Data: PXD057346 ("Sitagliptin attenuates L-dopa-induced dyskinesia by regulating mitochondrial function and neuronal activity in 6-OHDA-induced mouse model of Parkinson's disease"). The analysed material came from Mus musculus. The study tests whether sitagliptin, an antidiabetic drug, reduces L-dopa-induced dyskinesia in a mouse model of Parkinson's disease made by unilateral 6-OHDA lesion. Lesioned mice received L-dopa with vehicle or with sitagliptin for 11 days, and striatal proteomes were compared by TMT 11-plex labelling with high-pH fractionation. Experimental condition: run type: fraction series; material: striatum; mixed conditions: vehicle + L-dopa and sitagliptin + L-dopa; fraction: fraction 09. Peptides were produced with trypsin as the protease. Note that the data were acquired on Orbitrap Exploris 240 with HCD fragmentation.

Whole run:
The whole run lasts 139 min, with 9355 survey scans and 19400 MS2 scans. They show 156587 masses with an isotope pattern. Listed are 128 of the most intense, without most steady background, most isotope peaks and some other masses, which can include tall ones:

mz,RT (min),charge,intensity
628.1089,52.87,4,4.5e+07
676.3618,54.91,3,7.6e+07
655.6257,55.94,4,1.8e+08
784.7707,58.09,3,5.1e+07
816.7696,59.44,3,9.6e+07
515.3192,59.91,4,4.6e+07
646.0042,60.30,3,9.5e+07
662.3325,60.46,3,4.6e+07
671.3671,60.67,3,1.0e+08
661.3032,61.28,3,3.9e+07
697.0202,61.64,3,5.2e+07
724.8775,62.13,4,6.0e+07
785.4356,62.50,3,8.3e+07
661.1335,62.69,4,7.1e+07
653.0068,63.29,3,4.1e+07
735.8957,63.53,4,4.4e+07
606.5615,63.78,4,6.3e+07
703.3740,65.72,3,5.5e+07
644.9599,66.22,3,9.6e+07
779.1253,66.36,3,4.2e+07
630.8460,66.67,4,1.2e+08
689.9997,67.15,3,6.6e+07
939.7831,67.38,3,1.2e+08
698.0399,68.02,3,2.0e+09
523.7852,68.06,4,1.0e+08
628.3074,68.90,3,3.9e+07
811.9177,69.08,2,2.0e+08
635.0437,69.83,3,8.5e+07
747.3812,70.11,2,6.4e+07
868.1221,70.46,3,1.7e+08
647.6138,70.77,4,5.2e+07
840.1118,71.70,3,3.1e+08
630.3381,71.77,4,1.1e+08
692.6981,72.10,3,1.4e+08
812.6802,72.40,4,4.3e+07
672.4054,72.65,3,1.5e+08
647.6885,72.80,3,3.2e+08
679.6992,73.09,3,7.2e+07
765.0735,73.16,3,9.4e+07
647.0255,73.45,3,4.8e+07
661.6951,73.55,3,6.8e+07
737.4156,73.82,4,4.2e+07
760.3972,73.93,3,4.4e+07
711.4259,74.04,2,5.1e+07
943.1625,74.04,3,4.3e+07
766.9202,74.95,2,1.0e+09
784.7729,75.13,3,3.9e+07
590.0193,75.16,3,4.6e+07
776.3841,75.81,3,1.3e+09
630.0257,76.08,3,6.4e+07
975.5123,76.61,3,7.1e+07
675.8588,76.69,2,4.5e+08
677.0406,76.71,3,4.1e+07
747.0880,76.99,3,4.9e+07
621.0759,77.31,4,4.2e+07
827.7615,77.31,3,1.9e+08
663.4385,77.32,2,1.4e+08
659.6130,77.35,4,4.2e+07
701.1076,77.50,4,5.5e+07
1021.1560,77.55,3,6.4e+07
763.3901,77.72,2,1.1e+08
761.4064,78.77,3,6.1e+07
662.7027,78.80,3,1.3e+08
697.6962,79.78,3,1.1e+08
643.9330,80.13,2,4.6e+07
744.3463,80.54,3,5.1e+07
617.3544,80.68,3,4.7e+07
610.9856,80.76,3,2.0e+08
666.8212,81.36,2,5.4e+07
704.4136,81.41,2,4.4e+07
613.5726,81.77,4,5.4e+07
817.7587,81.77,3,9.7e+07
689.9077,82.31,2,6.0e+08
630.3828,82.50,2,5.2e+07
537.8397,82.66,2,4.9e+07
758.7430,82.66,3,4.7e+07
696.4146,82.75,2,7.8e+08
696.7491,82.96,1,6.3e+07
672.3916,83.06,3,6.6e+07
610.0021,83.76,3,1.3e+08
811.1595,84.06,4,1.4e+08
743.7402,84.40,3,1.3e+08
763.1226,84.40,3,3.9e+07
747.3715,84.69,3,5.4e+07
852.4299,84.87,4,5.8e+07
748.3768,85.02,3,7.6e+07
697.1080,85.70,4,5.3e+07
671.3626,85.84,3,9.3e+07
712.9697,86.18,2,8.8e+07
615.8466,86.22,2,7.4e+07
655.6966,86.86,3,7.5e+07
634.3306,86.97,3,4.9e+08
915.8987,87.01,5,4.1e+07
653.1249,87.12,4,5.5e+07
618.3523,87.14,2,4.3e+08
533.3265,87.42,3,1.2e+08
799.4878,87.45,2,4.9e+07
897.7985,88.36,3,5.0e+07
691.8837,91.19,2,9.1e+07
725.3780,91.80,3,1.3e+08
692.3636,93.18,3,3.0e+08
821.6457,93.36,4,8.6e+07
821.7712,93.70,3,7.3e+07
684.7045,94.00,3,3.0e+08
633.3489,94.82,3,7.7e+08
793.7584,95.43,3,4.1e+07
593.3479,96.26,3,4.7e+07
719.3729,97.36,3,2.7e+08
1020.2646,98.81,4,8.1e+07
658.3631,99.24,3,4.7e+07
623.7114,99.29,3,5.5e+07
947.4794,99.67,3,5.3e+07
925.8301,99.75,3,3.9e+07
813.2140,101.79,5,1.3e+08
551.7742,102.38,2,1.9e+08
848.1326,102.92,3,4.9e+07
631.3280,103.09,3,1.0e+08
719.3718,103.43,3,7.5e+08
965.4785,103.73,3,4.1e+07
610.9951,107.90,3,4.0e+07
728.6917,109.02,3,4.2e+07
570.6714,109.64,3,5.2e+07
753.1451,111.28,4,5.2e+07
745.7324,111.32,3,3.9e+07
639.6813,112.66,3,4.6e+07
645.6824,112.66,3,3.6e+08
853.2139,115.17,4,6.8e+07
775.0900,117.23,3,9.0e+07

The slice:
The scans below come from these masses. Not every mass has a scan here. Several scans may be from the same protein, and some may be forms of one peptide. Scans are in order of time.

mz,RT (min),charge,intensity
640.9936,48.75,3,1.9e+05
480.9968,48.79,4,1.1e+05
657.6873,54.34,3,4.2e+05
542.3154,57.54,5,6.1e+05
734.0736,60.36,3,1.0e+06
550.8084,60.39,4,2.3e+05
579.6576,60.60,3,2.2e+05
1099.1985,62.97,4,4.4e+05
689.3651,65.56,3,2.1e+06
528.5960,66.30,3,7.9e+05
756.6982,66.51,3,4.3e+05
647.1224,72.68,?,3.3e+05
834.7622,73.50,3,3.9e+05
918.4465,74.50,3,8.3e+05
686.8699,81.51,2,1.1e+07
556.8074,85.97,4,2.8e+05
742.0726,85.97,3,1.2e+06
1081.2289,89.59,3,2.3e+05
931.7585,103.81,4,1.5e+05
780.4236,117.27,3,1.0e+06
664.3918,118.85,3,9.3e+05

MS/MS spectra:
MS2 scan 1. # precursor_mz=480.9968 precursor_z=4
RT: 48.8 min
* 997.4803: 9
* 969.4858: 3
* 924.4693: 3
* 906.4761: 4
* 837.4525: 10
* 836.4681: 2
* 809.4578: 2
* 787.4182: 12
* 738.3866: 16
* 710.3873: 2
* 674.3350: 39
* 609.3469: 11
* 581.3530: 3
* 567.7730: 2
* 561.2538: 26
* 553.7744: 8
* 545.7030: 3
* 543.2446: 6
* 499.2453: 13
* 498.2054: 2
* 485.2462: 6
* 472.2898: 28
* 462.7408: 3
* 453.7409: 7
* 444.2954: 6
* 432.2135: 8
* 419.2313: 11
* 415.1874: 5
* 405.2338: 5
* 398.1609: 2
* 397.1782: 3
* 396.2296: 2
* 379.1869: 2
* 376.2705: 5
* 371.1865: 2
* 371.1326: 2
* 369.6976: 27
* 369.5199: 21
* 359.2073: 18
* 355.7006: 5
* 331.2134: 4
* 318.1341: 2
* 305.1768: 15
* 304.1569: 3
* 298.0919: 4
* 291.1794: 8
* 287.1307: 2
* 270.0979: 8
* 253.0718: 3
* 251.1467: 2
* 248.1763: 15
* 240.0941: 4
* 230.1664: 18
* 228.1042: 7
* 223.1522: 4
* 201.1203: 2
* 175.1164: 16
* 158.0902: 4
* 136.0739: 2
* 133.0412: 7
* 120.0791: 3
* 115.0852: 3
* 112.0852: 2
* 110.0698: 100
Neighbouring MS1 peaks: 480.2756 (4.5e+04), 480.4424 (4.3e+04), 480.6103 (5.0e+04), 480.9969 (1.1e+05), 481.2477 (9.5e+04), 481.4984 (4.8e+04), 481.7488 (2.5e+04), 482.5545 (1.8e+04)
Fragment annotation: 175.1164 -> y1 +R; 304.1569 -> y2 +E; 432.2135 -> y3 +Q; 561.2538 -> y4 +E; 674.3350 -> y5 +L; 787.4182 -> y6 +L; 924.4693 -> y7 +H; 462.7408 -> y7++; 359.2073 -> b1 +(tmt)-E; 472.2898 -> b2 +L; 609.3469 -> b3 +H; 305.1768 -> b3++; 738.3866 -> b4 +E; 369.6976 -> b4++; 837.4525 -> b5 +V; 419.2313 -> b5++; 997.4803 -> b6 +C(cam); 499.2453 -> b6++; 567.7730 -> b7++ +H; 158.0902 -> y1-NH3; 287.1307 -> y2-NH3; 415.1874 -> y3-NH3; 543.2446 -> y4-H2O; 453.7409 -> y7-H2O++; 331.2134 -> a1; 444.2954 -> a2; 581.3530 -> a3; 710.3873 -> a4; 809.4578 -> a5; 969.4858 -> a6; 223.1522 -> internal LH-CO; 251.1467 -> internal LH; 270.0979 -> internal C(cam)H-CO; 298.0919 -> internal C(cam)H; 371.1865 -> internal LEQ; 110.0698 -> H immonium; 112.0852 -> R-NH3 immonium; 133.0412 -> C(cam) immonium; 230.1664 -> whole tag
Call: (tmt)-ELHEVC(cam)HLLEQER (fairly high, 90%)
Source protein: Rab GTPase-binding effector protein 1 (Rabep1, O35551)

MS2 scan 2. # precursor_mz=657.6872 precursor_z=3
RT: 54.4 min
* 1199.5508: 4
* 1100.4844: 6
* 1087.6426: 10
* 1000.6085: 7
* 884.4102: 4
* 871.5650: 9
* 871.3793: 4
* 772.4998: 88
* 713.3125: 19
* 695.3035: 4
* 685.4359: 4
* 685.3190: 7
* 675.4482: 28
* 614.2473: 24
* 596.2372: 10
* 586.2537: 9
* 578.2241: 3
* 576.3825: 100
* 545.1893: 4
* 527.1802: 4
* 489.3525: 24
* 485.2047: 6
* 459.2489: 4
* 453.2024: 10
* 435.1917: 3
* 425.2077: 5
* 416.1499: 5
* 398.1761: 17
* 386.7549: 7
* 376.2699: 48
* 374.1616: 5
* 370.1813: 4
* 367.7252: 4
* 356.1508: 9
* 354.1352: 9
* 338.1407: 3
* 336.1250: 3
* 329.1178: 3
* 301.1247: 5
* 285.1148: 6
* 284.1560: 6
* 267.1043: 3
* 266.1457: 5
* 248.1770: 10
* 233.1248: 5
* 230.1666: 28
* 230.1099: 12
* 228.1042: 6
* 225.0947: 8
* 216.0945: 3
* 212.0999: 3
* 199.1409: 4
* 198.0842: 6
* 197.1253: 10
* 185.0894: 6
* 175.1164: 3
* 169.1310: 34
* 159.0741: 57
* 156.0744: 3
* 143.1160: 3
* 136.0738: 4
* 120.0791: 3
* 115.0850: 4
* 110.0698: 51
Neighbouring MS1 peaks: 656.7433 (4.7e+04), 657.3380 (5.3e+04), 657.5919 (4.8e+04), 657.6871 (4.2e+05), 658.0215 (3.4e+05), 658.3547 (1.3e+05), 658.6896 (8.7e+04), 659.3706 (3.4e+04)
Fragment annotation: 376.2699 -> y1 +K(tmt); 489.3525 -> y2 +L; 576.3825 -> y3 +S; 675.4482 -> y4 +V; 772.4998 -> y5 +P; 386.7549 -> y5++; 871.5650 -> y6 +V; 1000.6085 -> y7 +E; 1087.6426 -> y8 +S; 159.0741 -> b2 +SA; 230.1099 -> b3 +A; 374.1616 -> b5 +SG; 884.4102 -> b9; 1100.4844 -> b11 +SE; 1199.5508 -> b12 +V; 212.0999 -> b3-H2O; 356.1508 -> b5-H2O; 169.1310 -> internal VP-CO; 197.1253 -> internal VP; 198.0842 -> internal ASG-H2O; 216.0945 -> internal ASG; 225.0947 -> internal HS; 266.1457 -> internal PVS-H2O; 284.1560 -> internal PVS; 301.1247 -> internal YH; 336.1250 -> internal HSE-H2O; 354.1352 -> internal HSE; 398.1761 -> internal PYH; 453.2024 -> internal HSEV; 485.2047 -> internal PYHS; 614.2473 -> internal PYHSE; 713.3125 -> internal PYHSEV; 110.0698 -> H immonium; 136.0738 -> Y immonium; 230.1666 -> whole tag
Call: SAASGIPYHSEVPVSLK(tmt) (high, 99%)
Source protein: Spectrin beta chain, non-erythrocytic 1 (Sptbn1, Q62261)

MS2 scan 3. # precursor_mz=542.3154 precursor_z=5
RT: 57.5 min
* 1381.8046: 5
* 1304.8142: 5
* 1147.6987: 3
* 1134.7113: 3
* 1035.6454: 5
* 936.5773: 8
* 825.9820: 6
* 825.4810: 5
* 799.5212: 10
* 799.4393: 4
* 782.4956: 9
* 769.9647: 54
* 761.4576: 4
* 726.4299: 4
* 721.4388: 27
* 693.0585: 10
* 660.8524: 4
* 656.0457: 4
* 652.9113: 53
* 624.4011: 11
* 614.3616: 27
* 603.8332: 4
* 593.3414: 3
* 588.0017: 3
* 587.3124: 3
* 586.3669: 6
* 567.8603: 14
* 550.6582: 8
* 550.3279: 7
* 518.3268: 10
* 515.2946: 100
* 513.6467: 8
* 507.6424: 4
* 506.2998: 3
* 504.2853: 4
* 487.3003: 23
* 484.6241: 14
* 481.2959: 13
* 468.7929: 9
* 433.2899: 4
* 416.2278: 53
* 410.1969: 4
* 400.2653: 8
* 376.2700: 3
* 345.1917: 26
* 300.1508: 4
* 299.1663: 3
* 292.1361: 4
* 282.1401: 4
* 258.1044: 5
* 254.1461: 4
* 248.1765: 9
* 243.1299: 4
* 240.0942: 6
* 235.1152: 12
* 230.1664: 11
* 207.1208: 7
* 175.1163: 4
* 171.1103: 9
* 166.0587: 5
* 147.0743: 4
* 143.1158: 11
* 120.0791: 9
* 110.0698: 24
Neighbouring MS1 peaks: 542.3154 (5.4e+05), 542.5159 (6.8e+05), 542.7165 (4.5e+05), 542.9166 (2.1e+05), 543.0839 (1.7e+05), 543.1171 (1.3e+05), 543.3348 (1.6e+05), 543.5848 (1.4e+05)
Fragment annotation: 376.2700 -> y1 +K(tmt); 433.2899 -> y2 +G; 799.5212 -> y5 +PLR; 400.2653 -> y5++; 936.5773 -> y6 +H; 468.7929 -> y6++; 1035.6454 -> y7 +V; 518.3268 -> y7++; 1134.7113 -> y8 +V; 567.8603 -> y8++; 624.4011 -> y9++ +L; 1304.8142 -> y10 +G; 652.9113 -> y10++; 721.4388 -> y11++ +H; 481.2959 -> y11+++; 769.9647 -> y12++ +P; 513.6467 -> y12+++; 656.0457 -> y16+++; 345.1917 -> b1 +(tmt)-N(deam); 416.2278 -> b2 +A; 515.2946 -> b3 +V; 614.3616 -> b4 +V; 799.4393 -> b6 +QG; 782.4956 -> y5-NH3; 761.4576 -> y12-NH3++; 825.4810 -> y13-NH3++; 487.3003 -> a3; 586.3669 -> a4; 143.1158 -> internal AV-CO; 171.1103 -> internal AV; 207.1208 -> internal PH-CO; 235.1152 -> internal PH; 240.0942 -> internal EQ-H2O; 243.1299 -> internal LE; 258.1044 -> internal EQ; 282.1401 -> internal GLE-H2O; 292.1361 -> internal PHG; 299.1663 -> internal QGL; 300.1508 -> internal GLE; 504.2853 -> internal PHGLV; 110.0698 -> H immonium; 230.1664 -> whole tag; 825.9820 -> y13-NH3++ 13C
Call: (tmt)-N(deam)AVVQGLEQPHGLVVHPLRGK(tmt) (high, 99%)
Source protein: Prolow-density lipoprotein receptor-related protein 1 (Lrp1, Q91ZX7)

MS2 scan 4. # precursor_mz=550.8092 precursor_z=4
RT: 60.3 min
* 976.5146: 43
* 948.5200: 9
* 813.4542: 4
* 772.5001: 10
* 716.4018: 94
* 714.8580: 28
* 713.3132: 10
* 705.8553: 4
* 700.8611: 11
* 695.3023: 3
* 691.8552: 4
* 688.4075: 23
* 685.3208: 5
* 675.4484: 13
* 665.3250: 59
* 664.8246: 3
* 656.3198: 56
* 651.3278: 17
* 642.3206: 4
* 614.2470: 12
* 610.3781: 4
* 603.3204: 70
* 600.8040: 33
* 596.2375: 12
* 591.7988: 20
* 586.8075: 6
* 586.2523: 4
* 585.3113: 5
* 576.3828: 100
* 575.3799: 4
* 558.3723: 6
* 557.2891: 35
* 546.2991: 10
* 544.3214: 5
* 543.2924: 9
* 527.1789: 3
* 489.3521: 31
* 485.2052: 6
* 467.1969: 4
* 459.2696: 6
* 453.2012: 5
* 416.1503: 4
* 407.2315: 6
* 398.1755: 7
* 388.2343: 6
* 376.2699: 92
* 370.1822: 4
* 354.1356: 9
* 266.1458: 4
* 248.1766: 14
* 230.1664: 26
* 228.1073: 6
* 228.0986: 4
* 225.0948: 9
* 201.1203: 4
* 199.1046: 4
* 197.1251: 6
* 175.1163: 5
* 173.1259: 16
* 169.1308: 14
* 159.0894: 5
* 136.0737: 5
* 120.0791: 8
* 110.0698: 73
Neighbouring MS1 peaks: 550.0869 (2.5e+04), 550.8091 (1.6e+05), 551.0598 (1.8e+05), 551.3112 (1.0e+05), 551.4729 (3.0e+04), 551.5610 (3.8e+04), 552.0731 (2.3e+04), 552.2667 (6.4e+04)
Compared with scan 2, the neutral mass is about 229.17 Da heavier. Recurring here: that scan's y1, y2, y3, y4 and y5. Shifted by that mass: scan 2's b2 to 388.2343, b3 to 459.2696, b5 to 603.3204.
Fragment annotation: 376.2699 -> y1 +K(tmt); 489.3521 -> y2 +L; 576.3828 -> y3 +S; 675.4484 -> y4 +V; 772.5001 -> y5 +P; 544.3214 -> y8++ +SEV; 388.2343 -> b2 +(tmt)-SA; 459.2696 -> b3 +A; 546.2991 -> b4 +S; 603.3204 -> b5 +G; 716.4018 -> b6 +I; 813.4542 -> b7 +P; 976.5146 -> b8 +Y; 557.2891 -> b9++ +H; 600.8040 -> b10++ +S; 665.3250 -> b11++ +E; 714.8580 -> b12++ +V; 558.3723 -> y3-H2O; 585.3113 -> b5-H2O; 591.7988 -> b10-H2O++; 656.3198 -> b11-H2O++; 705.8553 -> b12-H2O++; 688.4075 -> a6; 948.5200 -> a8; 169.1308 -> internal VP-CO; 173.1259 -> internal SL-CO; 197.1251 -> internal VP; 201.1203 -> internal SL; 225.0948 -> internal HS; 354.1356 -> internal HSE; 398.1755 -> internal PYH; 453.2012 -> internal HSEV; 485.2052 -> internal PYHS; 614.2470 -> internal PYHSE; 713.3132 -> internal PYHSEV; 110.0698 -> H immonium; 136.0737 -> Y immonium; 230.1664 -> whole tag
Call: (tmt)-SAASGIPYHSEVPVSLK(tmt) (high, 99%)
Source protein: Spectrin beta chain, non-erythrocytic 1 (Sptbn1, Q62261)

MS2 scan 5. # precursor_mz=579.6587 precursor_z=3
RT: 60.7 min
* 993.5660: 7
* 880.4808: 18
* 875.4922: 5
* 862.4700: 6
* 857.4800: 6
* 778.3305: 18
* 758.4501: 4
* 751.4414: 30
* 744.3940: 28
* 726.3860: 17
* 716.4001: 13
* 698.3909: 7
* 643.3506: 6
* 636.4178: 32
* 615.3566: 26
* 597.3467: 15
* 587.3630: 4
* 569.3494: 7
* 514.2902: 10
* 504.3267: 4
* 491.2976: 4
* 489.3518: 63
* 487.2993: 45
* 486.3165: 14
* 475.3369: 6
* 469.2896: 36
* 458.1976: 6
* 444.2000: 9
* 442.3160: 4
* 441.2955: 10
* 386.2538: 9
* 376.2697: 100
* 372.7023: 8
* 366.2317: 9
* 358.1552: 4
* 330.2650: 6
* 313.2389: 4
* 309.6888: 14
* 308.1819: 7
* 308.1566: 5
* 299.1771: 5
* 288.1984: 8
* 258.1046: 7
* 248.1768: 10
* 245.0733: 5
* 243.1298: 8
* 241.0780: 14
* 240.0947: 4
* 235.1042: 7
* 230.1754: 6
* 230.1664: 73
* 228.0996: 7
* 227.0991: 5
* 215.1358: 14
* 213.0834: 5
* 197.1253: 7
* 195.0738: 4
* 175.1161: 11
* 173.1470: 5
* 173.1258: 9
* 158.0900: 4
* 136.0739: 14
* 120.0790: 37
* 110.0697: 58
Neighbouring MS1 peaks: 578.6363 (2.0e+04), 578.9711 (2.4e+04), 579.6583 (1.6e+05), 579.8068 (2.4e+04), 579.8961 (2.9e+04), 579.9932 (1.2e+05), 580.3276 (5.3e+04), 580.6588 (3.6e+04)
Fragment annotation: 376.2697 -> y1 +K(tmt); 489.3518 -> y2 +L; 636.4178 -> y3 +F; 751.4414 -> y4 +D; 880.4808 -> y5 +E; 993.5660 -> y6 +L; 487.2993 -> b2 +EK(tmt); 615.3566 -> b3 +Q; 308.1819 -> b3++; 744.3940 -> b4 +E; 372.7023 -> b4++; 857.4800 -> b5 +L; 862.4700 -> y5-H2O; 469.2896 -> b2-H2O; 597.3467 -> b3-H2O; 299.1771 -> b3-H2O++; 726.3860 -> b4-H2O; 587.3630 -> a3; 716.4001 -> a4; 215.1358 -> internal EL-CO; 240.0947 -> internal QE-H2O; 243.1298 -> internal EL; 245.0733 -> internal ED; 258.1046 -> internal QE; 358.1552 -> internal LED; 486.3165 -> internal K(tmt)Q; 120.0790 -> F immonium; 230.1664 -> whole tag
Call: EK(tmt)QELEDFLK(tmt) (high, 99%)
Source protein: Rab GTPase-binding effector protein 1 (Rabep1, O35551)

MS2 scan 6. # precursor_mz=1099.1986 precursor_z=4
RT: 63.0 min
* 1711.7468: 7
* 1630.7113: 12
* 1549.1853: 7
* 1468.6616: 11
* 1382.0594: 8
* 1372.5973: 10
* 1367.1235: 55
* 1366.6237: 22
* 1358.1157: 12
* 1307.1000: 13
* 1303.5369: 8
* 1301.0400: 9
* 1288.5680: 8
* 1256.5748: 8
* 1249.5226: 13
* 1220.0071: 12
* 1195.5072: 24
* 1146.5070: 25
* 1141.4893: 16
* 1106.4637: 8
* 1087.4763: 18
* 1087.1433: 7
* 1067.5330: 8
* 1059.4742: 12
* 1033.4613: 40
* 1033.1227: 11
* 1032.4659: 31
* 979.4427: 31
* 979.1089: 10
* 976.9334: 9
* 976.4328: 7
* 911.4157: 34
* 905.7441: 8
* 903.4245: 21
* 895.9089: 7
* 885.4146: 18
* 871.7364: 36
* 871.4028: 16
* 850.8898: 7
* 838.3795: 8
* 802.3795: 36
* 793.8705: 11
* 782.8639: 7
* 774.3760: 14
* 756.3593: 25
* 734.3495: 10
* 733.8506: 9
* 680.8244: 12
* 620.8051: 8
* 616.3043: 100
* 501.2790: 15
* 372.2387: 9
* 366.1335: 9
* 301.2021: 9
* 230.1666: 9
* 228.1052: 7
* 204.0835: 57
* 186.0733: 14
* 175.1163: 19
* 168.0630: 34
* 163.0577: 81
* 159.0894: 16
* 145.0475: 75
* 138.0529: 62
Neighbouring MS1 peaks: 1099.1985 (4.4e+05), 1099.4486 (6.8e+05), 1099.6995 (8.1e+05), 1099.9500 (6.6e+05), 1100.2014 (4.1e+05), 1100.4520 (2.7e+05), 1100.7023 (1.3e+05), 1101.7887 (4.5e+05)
Fragment annotation: 175.1163 -> y1 +R; 301.2021 -> b1 +(tmt)-A; 372.2387 -> b2 +A; 501.2790 -> b3 +E; 616.3043 -> b4 +D; 802.3795 -> b5 +W; 903.4245 -> b6 +T; 1032.4659 -> b7 +E; 1146.5070 -> b8 +N; 1372.5973 -> b10 +PE; 885.4146 -> b6-H2O; 138.0529 -> ox HexNAc fragment; 168.0630 -> ox HexNAc-2H2O; 186.0733 -> ox HexNAc-H2O; 204.0835 -> ox HexNAc; 366.1335 -> ox HexHexNAc; 911.4157 -> Y1+++; 979.1089 -> Y2+++; 1033.1227 -> Y3+++; 1087.1433 -> Y4+++; 1366.6237 -> Y1++; 1549.1853 -> Y3++; 159.0894 -> W immonium; 230.1666 -> whole tag; 979.4427 -> Y2+++ 13C; 1087.4763 -> Y4+++ 13C; 1367.1235 -> Y1++ 13C
Call: (tmt)-AAEDWTENPEPFNASFYRR, glycosylated (about 1865 Da of glycan, composition uncertain) (fairly high, 90%)
Source protein: Voltage-dependent calcium channel subunit alpha-2/delta-2 (Cacna2d2, Q6PHS9)

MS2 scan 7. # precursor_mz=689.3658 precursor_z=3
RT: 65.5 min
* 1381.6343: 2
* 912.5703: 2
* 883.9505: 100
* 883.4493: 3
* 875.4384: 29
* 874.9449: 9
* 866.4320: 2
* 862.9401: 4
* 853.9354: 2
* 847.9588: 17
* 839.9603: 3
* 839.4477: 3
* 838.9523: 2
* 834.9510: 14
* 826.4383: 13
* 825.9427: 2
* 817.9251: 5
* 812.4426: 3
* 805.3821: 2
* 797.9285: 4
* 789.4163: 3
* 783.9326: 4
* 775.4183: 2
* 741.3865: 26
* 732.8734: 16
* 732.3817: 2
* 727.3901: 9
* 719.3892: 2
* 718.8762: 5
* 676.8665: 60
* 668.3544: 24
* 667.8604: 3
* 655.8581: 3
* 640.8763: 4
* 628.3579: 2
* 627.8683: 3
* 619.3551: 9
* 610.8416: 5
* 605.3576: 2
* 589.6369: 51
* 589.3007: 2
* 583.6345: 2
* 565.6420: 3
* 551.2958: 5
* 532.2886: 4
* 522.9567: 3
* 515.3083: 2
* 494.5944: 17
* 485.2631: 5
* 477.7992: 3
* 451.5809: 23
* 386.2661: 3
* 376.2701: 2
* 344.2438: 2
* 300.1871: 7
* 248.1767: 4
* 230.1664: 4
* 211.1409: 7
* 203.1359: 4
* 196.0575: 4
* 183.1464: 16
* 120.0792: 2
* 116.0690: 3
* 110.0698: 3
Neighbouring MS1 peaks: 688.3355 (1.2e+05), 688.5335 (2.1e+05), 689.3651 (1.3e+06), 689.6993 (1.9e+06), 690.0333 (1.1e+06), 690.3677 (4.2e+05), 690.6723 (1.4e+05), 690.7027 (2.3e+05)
Fragment annotation: 203.1359 -> y2 +LA; 300.1871 -> y3 +P; 386.2661 -> b1 +(tmt)-R; 515.3083 -> b2 +E; 477.7992 -> b6++; 619.3551 -> b9++ +GPE; 676.8665 -> b10++ +D; 741.3865 -> b11++ +E; 797.9285 -> b12++ +I; 826.4383 -> b13++ +G; 883.9505 -> b14++ +D; 610.8416 -> b9-NH3++; 667.8604 -> b10-H2O++; 668.3544 -> b10-NH3++; 732.3817 -> b11-H2O++; 732.8734 -> b11-NH3++; 789.4163 -> b12-NH3++; 817.9251 -> b13-NH3++; 874.9449 -> b14-H2O++; 875.4384 -> b14-NH3++; 183.1464 -> internal PL-CO; 211.1409 -> internal PL; 230.1664 -> whole tag
Call: (tmt)-RELLGRGPEDEIGDPLA (high, 99%)
Source protein: Prolow-density lipoprotein receptor-related protein 1 (Lrp1, Q91ZX7)

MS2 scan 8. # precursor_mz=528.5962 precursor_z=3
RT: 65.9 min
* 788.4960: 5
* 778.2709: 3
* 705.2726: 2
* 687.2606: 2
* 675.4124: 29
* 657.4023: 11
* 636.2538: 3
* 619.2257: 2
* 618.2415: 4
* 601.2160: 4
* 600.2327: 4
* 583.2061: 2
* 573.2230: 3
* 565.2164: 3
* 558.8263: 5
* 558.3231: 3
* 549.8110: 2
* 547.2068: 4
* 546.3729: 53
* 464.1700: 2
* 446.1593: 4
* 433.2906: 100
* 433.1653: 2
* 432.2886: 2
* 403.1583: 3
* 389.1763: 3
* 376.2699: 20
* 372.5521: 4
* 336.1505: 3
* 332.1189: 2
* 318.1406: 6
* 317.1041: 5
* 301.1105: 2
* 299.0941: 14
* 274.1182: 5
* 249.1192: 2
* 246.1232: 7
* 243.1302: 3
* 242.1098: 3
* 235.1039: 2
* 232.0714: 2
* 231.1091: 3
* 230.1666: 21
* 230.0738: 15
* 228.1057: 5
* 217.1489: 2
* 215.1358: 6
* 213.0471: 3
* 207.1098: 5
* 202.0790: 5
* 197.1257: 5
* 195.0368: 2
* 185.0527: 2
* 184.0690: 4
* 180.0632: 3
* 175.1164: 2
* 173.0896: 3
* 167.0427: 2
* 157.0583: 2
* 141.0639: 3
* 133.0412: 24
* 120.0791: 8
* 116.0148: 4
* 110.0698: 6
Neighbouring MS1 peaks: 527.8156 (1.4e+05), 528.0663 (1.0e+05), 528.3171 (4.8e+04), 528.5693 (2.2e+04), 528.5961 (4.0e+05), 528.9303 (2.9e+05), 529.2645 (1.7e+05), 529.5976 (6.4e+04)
Fragment annotation: 376.2699 -> y1 +K(tmt); 433.2906 -> y2 +G; 217.1489 -> y2++; 546.3729 -> y3 +L; 675.4124 -> y4 +E; 788.4960 -> y5 +I; 230.0738 -> b2 +ND; 317.1041 -> b3 +S; 464.1700 -> b4 +F; 565.2164 -> b5 +T; 636.2538 -> b6 +A; 657.4023 -> y4-H2O; 213.0471 -> b2-NH3; 299.0941 -> b3-H2O; 446.1593 -> b4-H2O; 547.2068 -> b5-H2O; 618.2415 -> b6-H2O; 619.2257 -> b6-NH3; 778.2709 -> b7-H2O; 202.0790 -> a2; 173.0896 -> internal TA; 207.1098 -> internal SF-CO; 215.1358 -> internal IE-CO; 231.1091 -> internal FT-H2O; 232.0714 -> internal AC(cam); 235.1039 -> internal SF; 243.1302 -> internal IE; 246.1232 -> internal C(cam)I-CO; 249.1192 -> internal FT; 274.1182 -> internal C(cam)I; 318.1406 -> internal SFT-H2O; 336.1505 -> internal SFT; 403.1583 -> internal C(cam)IE; 120.0791 -> F immonium; 133.0412 -> C(cam) immonium; 230.1666 -> whole tag
Call: NDSFTAC(cam)IELGK(tmt) (high, 99%)
Source protein: Spectrin beta chain, non-erythrocytic 1 (Sptbn1, Q62261)

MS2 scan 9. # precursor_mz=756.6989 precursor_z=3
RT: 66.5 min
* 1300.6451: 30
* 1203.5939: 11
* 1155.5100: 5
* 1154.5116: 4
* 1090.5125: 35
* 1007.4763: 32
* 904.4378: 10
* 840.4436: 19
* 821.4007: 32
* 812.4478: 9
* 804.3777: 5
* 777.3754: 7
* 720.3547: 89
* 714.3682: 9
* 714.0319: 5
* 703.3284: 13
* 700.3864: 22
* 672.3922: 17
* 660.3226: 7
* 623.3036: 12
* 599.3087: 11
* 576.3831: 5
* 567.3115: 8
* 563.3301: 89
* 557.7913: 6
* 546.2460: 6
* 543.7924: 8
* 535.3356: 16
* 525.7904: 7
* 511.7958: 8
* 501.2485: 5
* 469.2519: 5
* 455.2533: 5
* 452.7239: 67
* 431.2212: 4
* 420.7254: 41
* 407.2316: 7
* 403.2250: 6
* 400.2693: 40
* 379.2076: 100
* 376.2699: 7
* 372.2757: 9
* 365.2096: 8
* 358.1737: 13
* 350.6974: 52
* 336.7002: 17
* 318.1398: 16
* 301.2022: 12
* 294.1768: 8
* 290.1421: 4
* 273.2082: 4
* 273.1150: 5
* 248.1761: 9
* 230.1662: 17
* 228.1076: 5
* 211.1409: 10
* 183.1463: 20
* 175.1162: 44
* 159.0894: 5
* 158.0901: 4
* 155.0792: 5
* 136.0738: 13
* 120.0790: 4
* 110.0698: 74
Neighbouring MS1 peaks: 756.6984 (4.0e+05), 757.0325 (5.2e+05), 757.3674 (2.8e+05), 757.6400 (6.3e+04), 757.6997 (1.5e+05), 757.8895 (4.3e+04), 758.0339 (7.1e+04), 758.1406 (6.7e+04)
Fragment annotation: 175.1162 -> y1 +R; 290.1421 -> y2 +D; 403.2250 -> y3 +L; 623.3036 -> y5 +GY; 720.3547 -> y6 +P; 821.4007 -> y7 +T; 1007.4763 -> y8 +W; 1154.5116 -> y9 +M(ox); 301.2022 -> b1 +(tmt)-A; 400.2693 -> b2 +V; 563.3301 -> b3 +Y; 700.3864 -> b4 +H; 350.6974 -> b4++; 379.2076 -> b5++ +G; 904.4378 -> b6 +M(ox); 452.7239 -> b6++; 501.2485 -> b7++ +P; 557.7913 -> b8++ +L; 158.0901 -> y1-NH3; 273.1150 -> y2-NH3; 703.3284 -> y6-NH3; 804.3777 -> y7-NH3; 1090.5125 -> y9-CH4SO; 1203.5939 -> y10-CH4SO; 1300.6451 -> y11-CH4SO; 840.4436 -> b6-CH4SO; 273.2082 -> a1; 372.2757 -> a2; 535.3356 -> a3; 672.3922 -> a4; 155.0792 -> internal PG; 183.1463 -> internal PL-CO; 211.1409 -> internal PL; 318.1398 -> internal PGY; 358.1737 -> internal M(ox)PL; 431.2212 -> internal PGYL; 546.2460 -> internal PGYLD; 110.0698 -> H immonium; 136.0738 -> Y immonium; 159.0894 -> W immonium; 230.1662 -> whole tag; 1155.5100 -> y9 13C
Call: (tmt)-AVYHGM(ox)PLM(ox)WTPGYLDR (high, 99%)
Source protein: Small ribosomal subunit protein mS27 (Mrps27, Q8BK72)

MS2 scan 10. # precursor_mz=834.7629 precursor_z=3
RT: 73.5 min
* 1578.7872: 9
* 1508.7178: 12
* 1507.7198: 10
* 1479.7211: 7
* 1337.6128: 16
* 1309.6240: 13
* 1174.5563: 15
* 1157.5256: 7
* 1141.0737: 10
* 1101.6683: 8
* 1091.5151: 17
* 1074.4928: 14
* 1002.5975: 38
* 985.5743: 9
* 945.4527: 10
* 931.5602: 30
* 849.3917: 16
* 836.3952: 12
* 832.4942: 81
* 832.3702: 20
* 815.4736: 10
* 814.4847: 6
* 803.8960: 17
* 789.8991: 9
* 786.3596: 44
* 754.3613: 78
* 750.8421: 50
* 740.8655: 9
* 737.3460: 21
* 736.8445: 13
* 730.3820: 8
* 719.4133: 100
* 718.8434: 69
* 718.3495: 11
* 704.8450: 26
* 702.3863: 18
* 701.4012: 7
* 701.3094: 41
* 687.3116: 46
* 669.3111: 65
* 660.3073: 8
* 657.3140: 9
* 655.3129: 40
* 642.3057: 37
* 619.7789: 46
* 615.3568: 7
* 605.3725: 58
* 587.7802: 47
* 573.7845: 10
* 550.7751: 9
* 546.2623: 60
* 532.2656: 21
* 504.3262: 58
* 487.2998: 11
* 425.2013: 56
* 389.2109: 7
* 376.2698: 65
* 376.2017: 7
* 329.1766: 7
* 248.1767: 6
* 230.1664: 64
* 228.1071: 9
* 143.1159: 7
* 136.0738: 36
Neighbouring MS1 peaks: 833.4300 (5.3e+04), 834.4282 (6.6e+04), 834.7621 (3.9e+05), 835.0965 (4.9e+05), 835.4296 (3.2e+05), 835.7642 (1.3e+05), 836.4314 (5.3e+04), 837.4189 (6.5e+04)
Fragment annotation: 376.2698 -> y1 +K(tmt); 504.3262 -> y2 +Q; 605.3725 -> y3 +T; 719.4133 -> y4 +N; 832.4942 -> y5 +L; 931.5602 -> y6 +V; 1002.5975 -> y7 +A; 1101.6683 -> y8 +V; 849.3917 -> b5; 425.2013 -> b5++; 1091.5151 -> b7 +LE; 546.2623 -> b7++; 619.7789 -> b8++ +M(ox); 701.3094 -> b9++ +Y; 750.8421 -> b10++ +V; 786.3596 -> b11++ +A; 487.2998 -> y2-NH3; 701.4012 -> y4-H2O; 702.3863 -> y4-NH3; 814.4847 -> y5-H2O; 815.4736 -> y5-NH3; 985.5743 -> y7-NH3; 832.3702 -> b5-NH3; 945.4527 -> b6-NH3; 1074.4928 -> b7-NH3; 1174.5563 -> b8-CH4SO; 1337.6128 -> b9-CH4SO; 1507.7198 -> b11-CH4SO; 329.1766 -> internal LNT; 136.0738 -> Y immonium; 230.1664 -> whole tag; 1508.7178 -> b11-CH4SO 13C
Call: (tmt)-SC(cam)RTDLEM(ox)YVAVLNTQK(tmt) (high, 99%)
Source protein: Rab GTPase-binding effector protein 1 (Rabep1, O35551)

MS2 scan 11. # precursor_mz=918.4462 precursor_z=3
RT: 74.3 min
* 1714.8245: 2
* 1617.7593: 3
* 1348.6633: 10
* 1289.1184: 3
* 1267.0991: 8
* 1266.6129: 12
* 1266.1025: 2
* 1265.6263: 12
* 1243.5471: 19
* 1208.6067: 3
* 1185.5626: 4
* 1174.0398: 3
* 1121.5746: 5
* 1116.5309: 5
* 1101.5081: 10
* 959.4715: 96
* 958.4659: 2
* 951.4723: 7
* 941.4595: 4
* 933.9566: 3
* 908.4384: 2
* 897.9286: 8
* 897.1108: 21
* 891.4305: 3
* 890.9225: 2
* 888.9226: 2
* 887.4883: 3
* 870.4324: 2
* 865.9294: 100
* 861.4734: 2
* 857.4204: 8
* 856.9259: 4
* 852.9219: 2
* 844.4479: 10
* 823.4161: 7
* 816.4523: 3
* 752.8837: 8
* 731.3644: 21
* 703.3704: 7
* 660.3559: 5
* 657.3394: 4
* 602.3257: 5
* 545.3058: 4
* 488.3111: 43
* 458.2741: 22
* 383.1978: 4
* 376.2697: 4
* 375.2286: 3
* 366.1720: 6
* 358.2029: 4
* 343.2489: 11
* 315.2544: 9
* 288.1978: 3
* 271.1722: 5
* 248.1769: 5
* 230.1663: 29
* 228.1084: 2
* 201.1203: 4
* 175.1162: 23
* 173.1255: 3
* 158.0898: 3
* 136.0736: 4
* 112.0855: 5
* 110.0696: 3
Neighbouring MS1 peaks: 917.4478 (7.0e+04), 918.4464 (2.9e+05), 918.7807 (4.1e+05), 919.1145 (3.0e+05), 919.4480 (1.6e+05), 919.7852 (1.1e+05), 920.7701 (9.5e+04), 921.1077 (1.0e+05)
Fragment annotation: 175.1162 -> y1 +R; 288.1978 -> y2 +L; 375.2286 -> y3 +S; 488.3111 -> y4 +I; 660.3559 -> y6 +GD; 823.4161 -> y7 +Y; 951.4723 -> y8 +Q; 1121.5746 -> y10 +GI; 1208.6067 -> y11 +S; 1265.6263 -> y12 +G; 897.9286 -> y16++; 343.2489 -> b1 +(tmt)-I; 458.2741 -> b2 +D; 545.3058 -> b3 +S; 602.3257 -> b4 +G; 731.3644 -> b5 +E; 844.4479 -> b6 +L; 959.4715 -> b7 +D; 1185.5626 -> b9 +PE; 158.0898 -> y1-NH3; 271.1722 -> y2-NH3; 358.2029 -> y3-NH3; 1348.6633 -> y13-CH4SO; 865.9294 -> y16-CH4SO++; 888.9226 -> y16-H2O++; 941.4595 -> b7-H2O; 315.2544 -> a1; 703.3704 -> a5; 816.4523 -> a6; 897.1108 -> prec-CH4SO+++; 173.1255 -> internal IS-CO; 201.1203 -> internal IS; 383.1978 -> internal PER; 112.0855 -> R-NH3 immonium; 136.0736 -> Y immonium; 230.1663 -> whole tag
Call: (tmt)-IDSGELDPERM(ox)GSGIQYGDISLR (high, 99%)
Source protein: Ras-related protein Rab-4B (Rab4b, Q91ZR1)

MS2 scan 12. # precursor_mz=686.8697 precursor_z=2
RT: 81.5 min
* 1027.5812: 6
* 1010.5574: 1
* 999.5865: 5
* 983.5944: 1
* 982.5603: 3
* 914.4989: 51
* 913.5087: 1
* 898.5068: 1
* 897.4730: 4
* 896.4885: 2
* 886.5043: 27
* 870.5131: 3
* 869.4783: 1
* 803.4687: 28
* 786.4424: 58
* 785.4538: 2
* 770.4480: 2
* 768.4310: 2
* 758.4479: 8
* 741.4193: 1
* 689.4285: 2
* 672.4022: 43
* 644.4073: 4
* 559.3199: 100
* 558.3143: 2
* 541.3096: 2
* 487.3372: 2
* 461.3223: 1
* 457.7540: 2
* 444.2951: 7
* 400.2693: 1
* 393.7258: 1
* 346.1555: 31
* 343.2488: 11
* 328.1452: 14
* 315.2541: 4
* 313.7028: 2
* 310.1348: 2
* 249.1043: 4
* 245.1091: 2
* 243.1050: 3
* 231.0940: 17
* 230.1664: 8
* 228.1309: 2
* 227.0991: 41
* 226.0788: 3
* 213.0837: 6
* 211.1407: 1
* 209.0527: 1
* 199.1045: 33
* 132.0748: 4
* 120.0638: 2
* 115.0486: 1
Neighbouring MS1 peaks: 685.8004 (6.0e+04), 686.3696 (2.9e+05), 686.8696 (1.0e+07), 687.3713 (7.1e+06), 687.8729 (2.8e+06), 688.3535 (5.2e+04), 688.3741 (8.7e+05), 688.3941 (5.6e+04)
Fragment annotation: 120.0638 -> y1 +T; 249.1043 -> y2 +E; 346.1555 -> y3 +P; 343.2488 -> b1 +(tmt)-L; 444.2951 -> b2 +T; 559.3199 -> b3 +D; 672.4022 -> b4 +I; 786.4424 -> b5 +N; 914.4989 -> b6 +Q; 1027.5812 -> b7 +L; 231.0940 -> y2-H2O; 328.1452 -> y3-H2O; 541.3096 -> b3-H2O; 768.4310 -> b5-H2O; 896.4885 -> b6-H2O; 897.4730 -> b6-NH3; 1010.5574 -> b7-NH3; 315.2541 -> a1; 644.4073 -> a4; 758.4479 -> a5; 886.5043 -> a6; 999.5865 -> a7; 199.1045 -> internal PE-CO; 211.1407 -> internal LP; 227.0991 -> internal PE; 228.1309 -> internal IN; 243.1050 -> internal NQ; 230.1664 -> whole tag
Call: (tmt)-LTDINQLPET (high, 99%)
Source protein: Rab GTPase-binding effector protein 1 (Rabep1, O35551)

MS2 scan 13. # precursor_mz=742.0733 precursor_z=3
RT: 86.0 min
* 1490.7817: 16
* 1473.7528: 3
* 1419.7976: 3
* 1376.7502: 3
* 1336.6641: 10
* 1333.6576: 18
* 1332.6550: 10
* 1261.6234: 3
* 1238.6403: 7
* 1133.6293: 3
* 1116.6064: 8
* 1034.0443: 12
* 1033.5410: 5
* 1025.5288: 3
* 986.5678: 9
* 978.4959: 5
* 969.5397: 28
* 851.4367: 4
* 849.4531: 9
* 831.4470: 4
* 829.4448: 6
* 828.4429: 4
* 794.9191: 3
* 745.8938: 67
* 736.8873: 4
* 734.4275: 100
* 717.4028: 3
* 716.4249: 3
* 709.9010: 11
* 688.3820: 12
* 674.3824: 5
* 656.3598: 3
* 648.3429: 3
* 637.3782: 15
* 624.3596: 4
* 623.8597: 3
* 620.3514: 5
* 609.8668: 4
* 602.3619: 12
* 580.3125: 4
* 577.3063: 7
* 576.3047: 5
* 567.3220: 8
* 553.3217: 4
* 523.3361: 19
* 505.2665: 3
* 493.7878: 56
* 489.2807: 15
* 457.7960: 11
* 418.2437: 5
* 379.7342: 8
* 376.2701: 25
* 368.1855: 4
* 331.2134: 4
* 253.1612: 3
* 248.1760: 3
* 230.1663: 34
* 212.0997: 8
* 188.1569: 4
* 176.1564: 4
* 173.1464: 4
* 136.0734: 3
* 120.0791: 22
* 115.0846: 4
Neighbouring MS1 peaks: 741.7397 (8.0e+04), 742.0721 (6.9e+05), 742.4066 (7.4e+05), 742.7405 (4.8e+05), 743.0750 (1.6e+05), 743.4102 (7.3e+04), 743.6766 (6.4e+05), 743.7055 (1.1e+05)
Fragment annotation: 376.2701 -> y1 +K(tmt); 523.3361 -> y2 +F; 637.3782 -> y3 +N; 734.4275 -> y4 +P; 849.4531 -> y5 +D; 978.4959 -> y6 +E; 1238.6403 -> y8 +FI; 331.2134 -> b1 +(tmt)-T; 418.2437 -> b2 +S; 489.2807 -> b3 +A; 602.3619 -> b4 +L; 379.7342 -> b5++ +R; 986.5678 -> b7 +LD; 493.7878 -> b7++; 1133.6293 -> b8 +F; 567.3220 -> b8++; 623.8597 -> b9++ +I; 688.3820 -> b10++ +E; 1490.7817 -> b11 +D; 745.8938 -> b11++; 851.4367 -> b13++ +PN; 620.3514 -> y3-NH3; 717.4028 -> y4-NH3; 831.4470 -> y5-H2O; 969.5397 -> b7-NH3; 1116.6064 -> b8-NH3; 1473.7528 -> b11-NH3; 736.8873 -> b11-H2O++; 212.0997 -> internal PN; 120.0791 -> F immonium; 230.1663 -> whole tag; 624.3596 -> b9++ 13C
Call: (tmt)-TSALRLDFIEDPNFK(tmt) (high, 99%)
Source protein: Voltage-dependent calcium channel subunit alpha-2/delta-2 (Cacna2d2, Q6PHS9)

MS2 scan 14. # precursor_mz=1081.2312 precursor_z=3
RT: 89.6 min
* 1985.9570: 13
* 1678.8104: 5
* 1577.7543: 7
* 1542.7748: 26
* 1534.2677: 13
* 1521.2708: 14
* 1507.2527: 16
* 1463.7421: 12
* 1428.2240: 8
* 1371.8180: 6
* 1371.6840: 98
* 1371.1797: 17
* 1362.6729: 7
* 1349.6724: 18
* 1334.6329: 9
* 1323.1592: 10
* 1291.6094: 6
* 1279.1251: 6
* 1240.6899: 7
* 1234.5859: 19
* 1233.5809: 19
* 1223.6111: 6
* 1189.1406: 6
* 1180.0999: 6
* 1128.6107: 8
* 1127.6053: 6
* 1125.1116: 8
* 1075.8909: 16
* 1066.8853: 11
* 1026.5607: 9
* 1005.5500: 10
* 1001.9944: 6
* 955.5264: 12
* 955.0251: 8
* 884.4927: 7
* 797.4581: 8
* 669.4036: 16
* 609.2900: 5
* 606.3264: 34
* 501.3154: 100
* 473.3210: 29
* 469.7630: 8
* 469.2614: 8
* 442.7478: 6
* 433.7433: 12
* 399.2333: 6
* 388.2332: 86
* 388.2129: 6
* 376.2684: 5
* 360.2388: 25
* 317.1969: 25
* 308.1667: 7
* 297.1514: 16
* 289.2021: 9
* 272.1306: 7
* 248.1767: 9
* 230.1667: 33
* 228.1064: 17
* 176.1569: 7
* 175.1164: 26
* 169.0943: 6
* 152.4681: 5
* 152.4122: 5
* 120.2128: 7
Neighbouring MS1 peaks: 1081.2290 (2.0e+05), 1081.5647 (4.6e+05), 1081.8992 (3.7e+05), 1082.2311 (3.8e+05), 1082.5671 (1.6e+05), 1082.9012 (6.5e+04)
Fragment annotation: 175.1164 -> y1 +R; 606.3264 -> y5; 1233.5809 -> y11; 1334.6329 -> y12 +T; 1371.1797 -> y26++; 317.1969 -> b1 +(tmt)-S; 388.2332 -> b2 +A; 501.3154 -> b3 +L; 669.4036 -> b5 +PA; 797.4581 -> b6 +Q; 884.4927 -> b7 +S; 955.5264 -> b8 +A; 1026.5607 -> b9 +A; 1127.6053 -> b10 +T; 1240.6899 -> b11 +L; 272.1306 -> y2-NH3; 1362.6729 -> y26-NH3++; 289.2021 -> a1; 360.2388 -> a2; 473.3210 -> a3; 169.0943 -> internal PA; 297.1514 -> internal PAQ; 230.1667 -> whole tag; 1128.6107 -> b10 13C; 1234.5859 -> y11 13C
Call: (tmt)-SALPAQSAATLPARTLETPAAQMEGFLNR (high, 99%)
Source protein: Spectrin beta chain, non-erythrocytic 1 (Sptbn1, Q62261)

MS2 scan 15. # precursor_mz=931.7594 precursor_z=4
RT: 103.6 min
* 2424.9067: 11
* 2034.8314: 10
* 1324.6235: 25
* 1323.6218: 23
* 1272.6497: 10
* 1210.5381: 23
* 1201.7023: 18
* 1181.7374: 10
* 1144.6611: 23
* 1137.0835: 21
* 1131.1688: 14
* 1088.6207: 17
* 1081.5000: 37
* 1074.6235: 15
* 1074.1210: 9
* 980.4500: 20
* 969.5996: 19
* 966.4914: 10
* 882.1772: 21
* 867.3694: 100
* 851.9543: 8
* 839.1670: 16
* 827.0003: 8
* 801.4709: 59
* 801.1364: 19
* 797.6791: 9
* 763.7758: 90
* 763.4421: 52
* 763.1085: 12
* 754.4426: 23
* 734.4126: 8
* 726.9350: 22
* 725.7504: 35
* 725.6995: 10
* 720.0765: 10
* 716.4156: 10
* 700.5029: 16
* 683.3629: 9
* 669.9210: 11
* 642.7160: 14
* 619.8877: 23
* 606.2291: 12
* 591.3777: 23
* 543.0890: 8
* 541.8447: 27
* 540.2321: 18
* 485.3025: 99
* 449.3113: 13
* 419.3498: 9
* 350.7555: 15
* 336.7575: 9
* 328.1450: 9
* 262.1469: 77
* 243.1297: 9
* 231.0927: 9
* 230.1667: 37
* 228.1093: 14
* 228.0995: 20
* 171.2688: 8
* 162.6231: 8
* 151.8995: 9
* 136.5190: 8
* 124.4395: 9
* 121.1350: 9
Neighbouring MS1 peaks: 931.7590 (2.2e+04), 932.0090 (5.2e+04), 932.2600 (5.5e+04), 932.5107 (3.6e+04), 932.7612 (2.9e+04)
Fragment annotation: 262.1469 -> y2 +SR; 540.2321 -> y4 +YD; 867.3694 -> y7 +PTE; 980.4500 -> y8 +L; 1081.5000 -> y9 +T; 1210.5381 -> y10 +E; 1323.6218 -> y11 +L; 700.5029 -> b2 +(tmt)-LK(tmt); 350.7555 -> b2++; 969.5996 -> b5 +PGD; 485.3025 -> b5++; 541.8447 -> b6++ +L; 1181.7374 -> b7 +V; 591.3777 -> b7++; 619.8877 -> b8++ +G; 726.9350 -> b10++ +VN(deam); 725.7504 -> b14+++; 1144.6611 -> b15++ +L; 763.4421 -> b15+++; 801.1364 -> b16+++ +I; 231.0927 -> internal ET; 243.1297 -> internal LE; 328.1450 -> internal PTE; 606.2291 -> internal PTEYD; 230.1667 -> whole tag; 763.7758 -> b15+++ 13C; 1324.6235 -> y11 13C
Call: (tmt)-LK(tmt)PGDLVGVN(deam)K(tmt)DSYLILETLPTEYDSR (fairly high, 95%)
Source protein: 26S proteasome regulatory subunit 6A (Psmc3, O88685)

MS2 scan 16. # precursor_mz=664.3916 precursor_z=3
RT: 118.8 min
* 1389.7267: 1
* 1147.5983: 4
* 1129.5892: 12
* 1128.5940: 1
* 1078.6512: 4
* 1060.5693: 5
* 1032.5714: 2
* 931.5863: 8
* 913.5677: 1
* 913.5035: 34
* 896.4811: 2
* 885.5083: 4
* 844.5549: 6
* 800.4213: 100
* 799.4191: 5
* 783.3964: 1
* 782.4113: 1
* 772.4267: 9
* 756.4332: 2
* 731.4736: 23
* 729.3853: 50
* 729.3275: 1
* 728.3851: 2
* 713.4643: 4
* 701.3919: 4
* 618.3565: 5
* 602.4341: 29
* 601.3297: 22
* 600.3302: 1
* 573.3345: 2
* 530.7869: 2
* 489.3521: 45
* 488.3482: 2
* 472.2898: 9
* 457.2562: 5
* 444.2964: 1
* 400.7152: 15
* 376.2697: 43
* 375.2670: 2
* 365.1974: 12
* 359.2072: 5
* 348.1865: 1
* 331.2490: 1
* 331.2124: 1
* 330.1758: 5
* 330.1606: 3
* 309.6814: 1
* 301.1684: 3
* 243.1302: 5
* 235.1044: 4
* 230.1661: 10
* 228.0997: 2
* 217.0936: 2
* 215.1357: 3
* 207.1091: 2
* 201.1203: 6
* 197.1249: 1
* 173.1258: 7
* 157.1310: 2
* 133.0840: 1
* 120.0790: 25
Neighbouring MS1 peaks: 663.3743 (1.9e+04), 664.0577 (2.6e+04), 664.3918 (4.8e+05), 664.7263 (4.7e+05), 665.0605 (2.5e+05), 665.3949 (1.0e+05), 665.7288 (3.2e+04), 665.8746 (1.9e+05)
Fragment annotation: 376.2697 -> y1 +K(tmt); 489.3521 -> y2 +L; 602.4341 -> y3 +L; 731.4736 -> y4 +E; 844.5549 -> y5 +L; 931.5863 -> y6 +S; 1078.6512 -> y7 +F; 359.2072 -> b1 +(tmt)-E; 472.2898 -> b2 +L; 601.3297 -> b3 +E; 729.3853 -> b4 +Q; 800.4213 -> b5 +A; 913.5035 -> b6 +I; 1060.5693 -> b7 +F; 1147.5983 -> b8 +S; 1389.7267 -> b10 +LE; 713.4643 -> y4-H2O; 913.5677 -> y6-H2O; 782.4113 -> b5-H2O; 783.3964 -> b5-NH3; 896.4811 -> b6-NH3; 1129.5892 -> b8-H2O; 331.2124 -> a1; 444.2964 -> a2; 573.3345 -> a3; 701.3919 -> a4; 772.4267 -> a5; 885.5083 -> a6; 1032.5714 -> a7; 173.1258 -> internal SL-CO; 201.1203 -> internal SL; 207.1091 -> internal FS-CO; 215.1357 -> internal LE-CO; 217.0936 -> internal FS-H2O; 235.1044 -> internal FS; 243.1302 -> internal LE; 330.1606 -> internal SLE; 330.1758 -> internal IFS-H2O; 348.1865 -> internal IFS; 120.0790 -> F immonium; 230.1661 -> whole tag
Call: (tmt)-ELEQAIFSLELLK(tmt) (high, 99%)
Source protein: Unconventional myosin-IXa (Myo9a, Q8C170)

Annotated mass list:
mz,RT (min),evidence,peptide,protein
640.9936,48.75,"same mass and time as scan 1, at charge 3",(tmt)-ELHEVC(cam)HLLEQER,Rabep1
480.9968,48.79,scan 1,(tmt)-ELHEVC(cam)HLLEQER,Rabep1
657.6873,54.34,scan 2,SAASGIPYHSEVPVSLK(tmt),Sptbn1
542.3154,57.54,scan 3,(tmt)-N(deam)AVVQGLEQPHGLVVHPLRGK(tmt),Lrp1
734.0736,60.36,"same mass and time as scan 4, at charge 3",(tmt)-SAASGIPYHSEVPVSLK(tmt),Sptbn1
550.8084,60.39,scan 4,(tmt)-SAASGIPYHSEVPVSLK(tmt),Sptbn1
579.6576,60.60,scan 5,EK(tmt)QELEDFLK(tmt),Rabep1
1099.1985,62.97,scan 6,"(tmt)-AAEDWTENPEPFNASFYRR with an N-glycan of about 1865 Da, composition not settled",Cacna2d2
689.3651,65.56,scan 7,(tmt)-RELLGRGPEDEIGDPLA,Lrp1
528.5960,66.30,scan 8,NDSFTAC(cam)IELGK(tmt),Sptbn1
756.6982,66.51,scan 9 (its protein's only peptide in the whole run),(tmt)-AVYHGM(ox)PLM(ox)WTPGYLDR,Mrps27 (rests on one peptide)
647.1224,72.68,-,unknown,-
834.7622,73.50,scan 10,(tmt)-SC(cam)RTDLEM(ox)YVAVLNTQK(tmt),Rabep1
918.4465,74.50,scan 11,(tmt)-IDSGELDPERM(ox)GSGIQYGDISLR,Rab4b
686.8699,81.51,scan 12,(tmt)-LTDINQLPET,Rabep1
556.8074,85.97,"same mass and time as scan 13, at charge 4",(tmt)-TSALRLDFIEDPNFK(tmt),Cacna2d2
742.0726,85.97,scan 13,(tmt)-TSALRLDFIEDPNFK(tmt),Cacna2d2
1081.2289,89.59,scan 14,(tmt)-SALPAQSAATLPARTLETPAAQMEGFLNR,Sptbn1
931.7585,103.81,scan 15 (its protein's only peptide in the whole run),(tmt)-LK(tmt)PGDLVGVN(deam)K(tmt)DSYLILETLPTEYDSR,Psmc3 (rests on one peptide)
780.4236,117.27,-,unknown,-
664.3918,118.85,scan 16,(tmt)-ELEQAIFSLELLK(tmt),Myo9a

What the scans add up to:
- Scans 1, 5, 10 and 12: 4 peptides of Rab GTPase-binding effector protein 1 (Rabep1, O35551). These scans cover residues 229-245, 258-270, 577-586 and 853-862 of its 862 residues.
- Scans 2, 4, 8 and 14: 3 peptides of Spectrin beta chain, non-erythrocytic 1 (Sptbn1, Q62261). These scans cover residues 1964-1975, 2177-2205 and 2241-2257 of its 2363 residues.
- Scans 3 and 7: 2 peptides of Prolow-density lipoprotein receptor-related protein 1 (Lrp1, Q91ZX7). These scans cover residues 1696-1716 and 4529-4545 of its 4545 residues.
- Scans 6 and 13: 2 peptides of Voltage-dependent calcium channel subunit alpha-2/delta-2 (Cacna2d2, Q6PHS9). These scans cover residues 187-201 and 777-795 of its 1154 residues.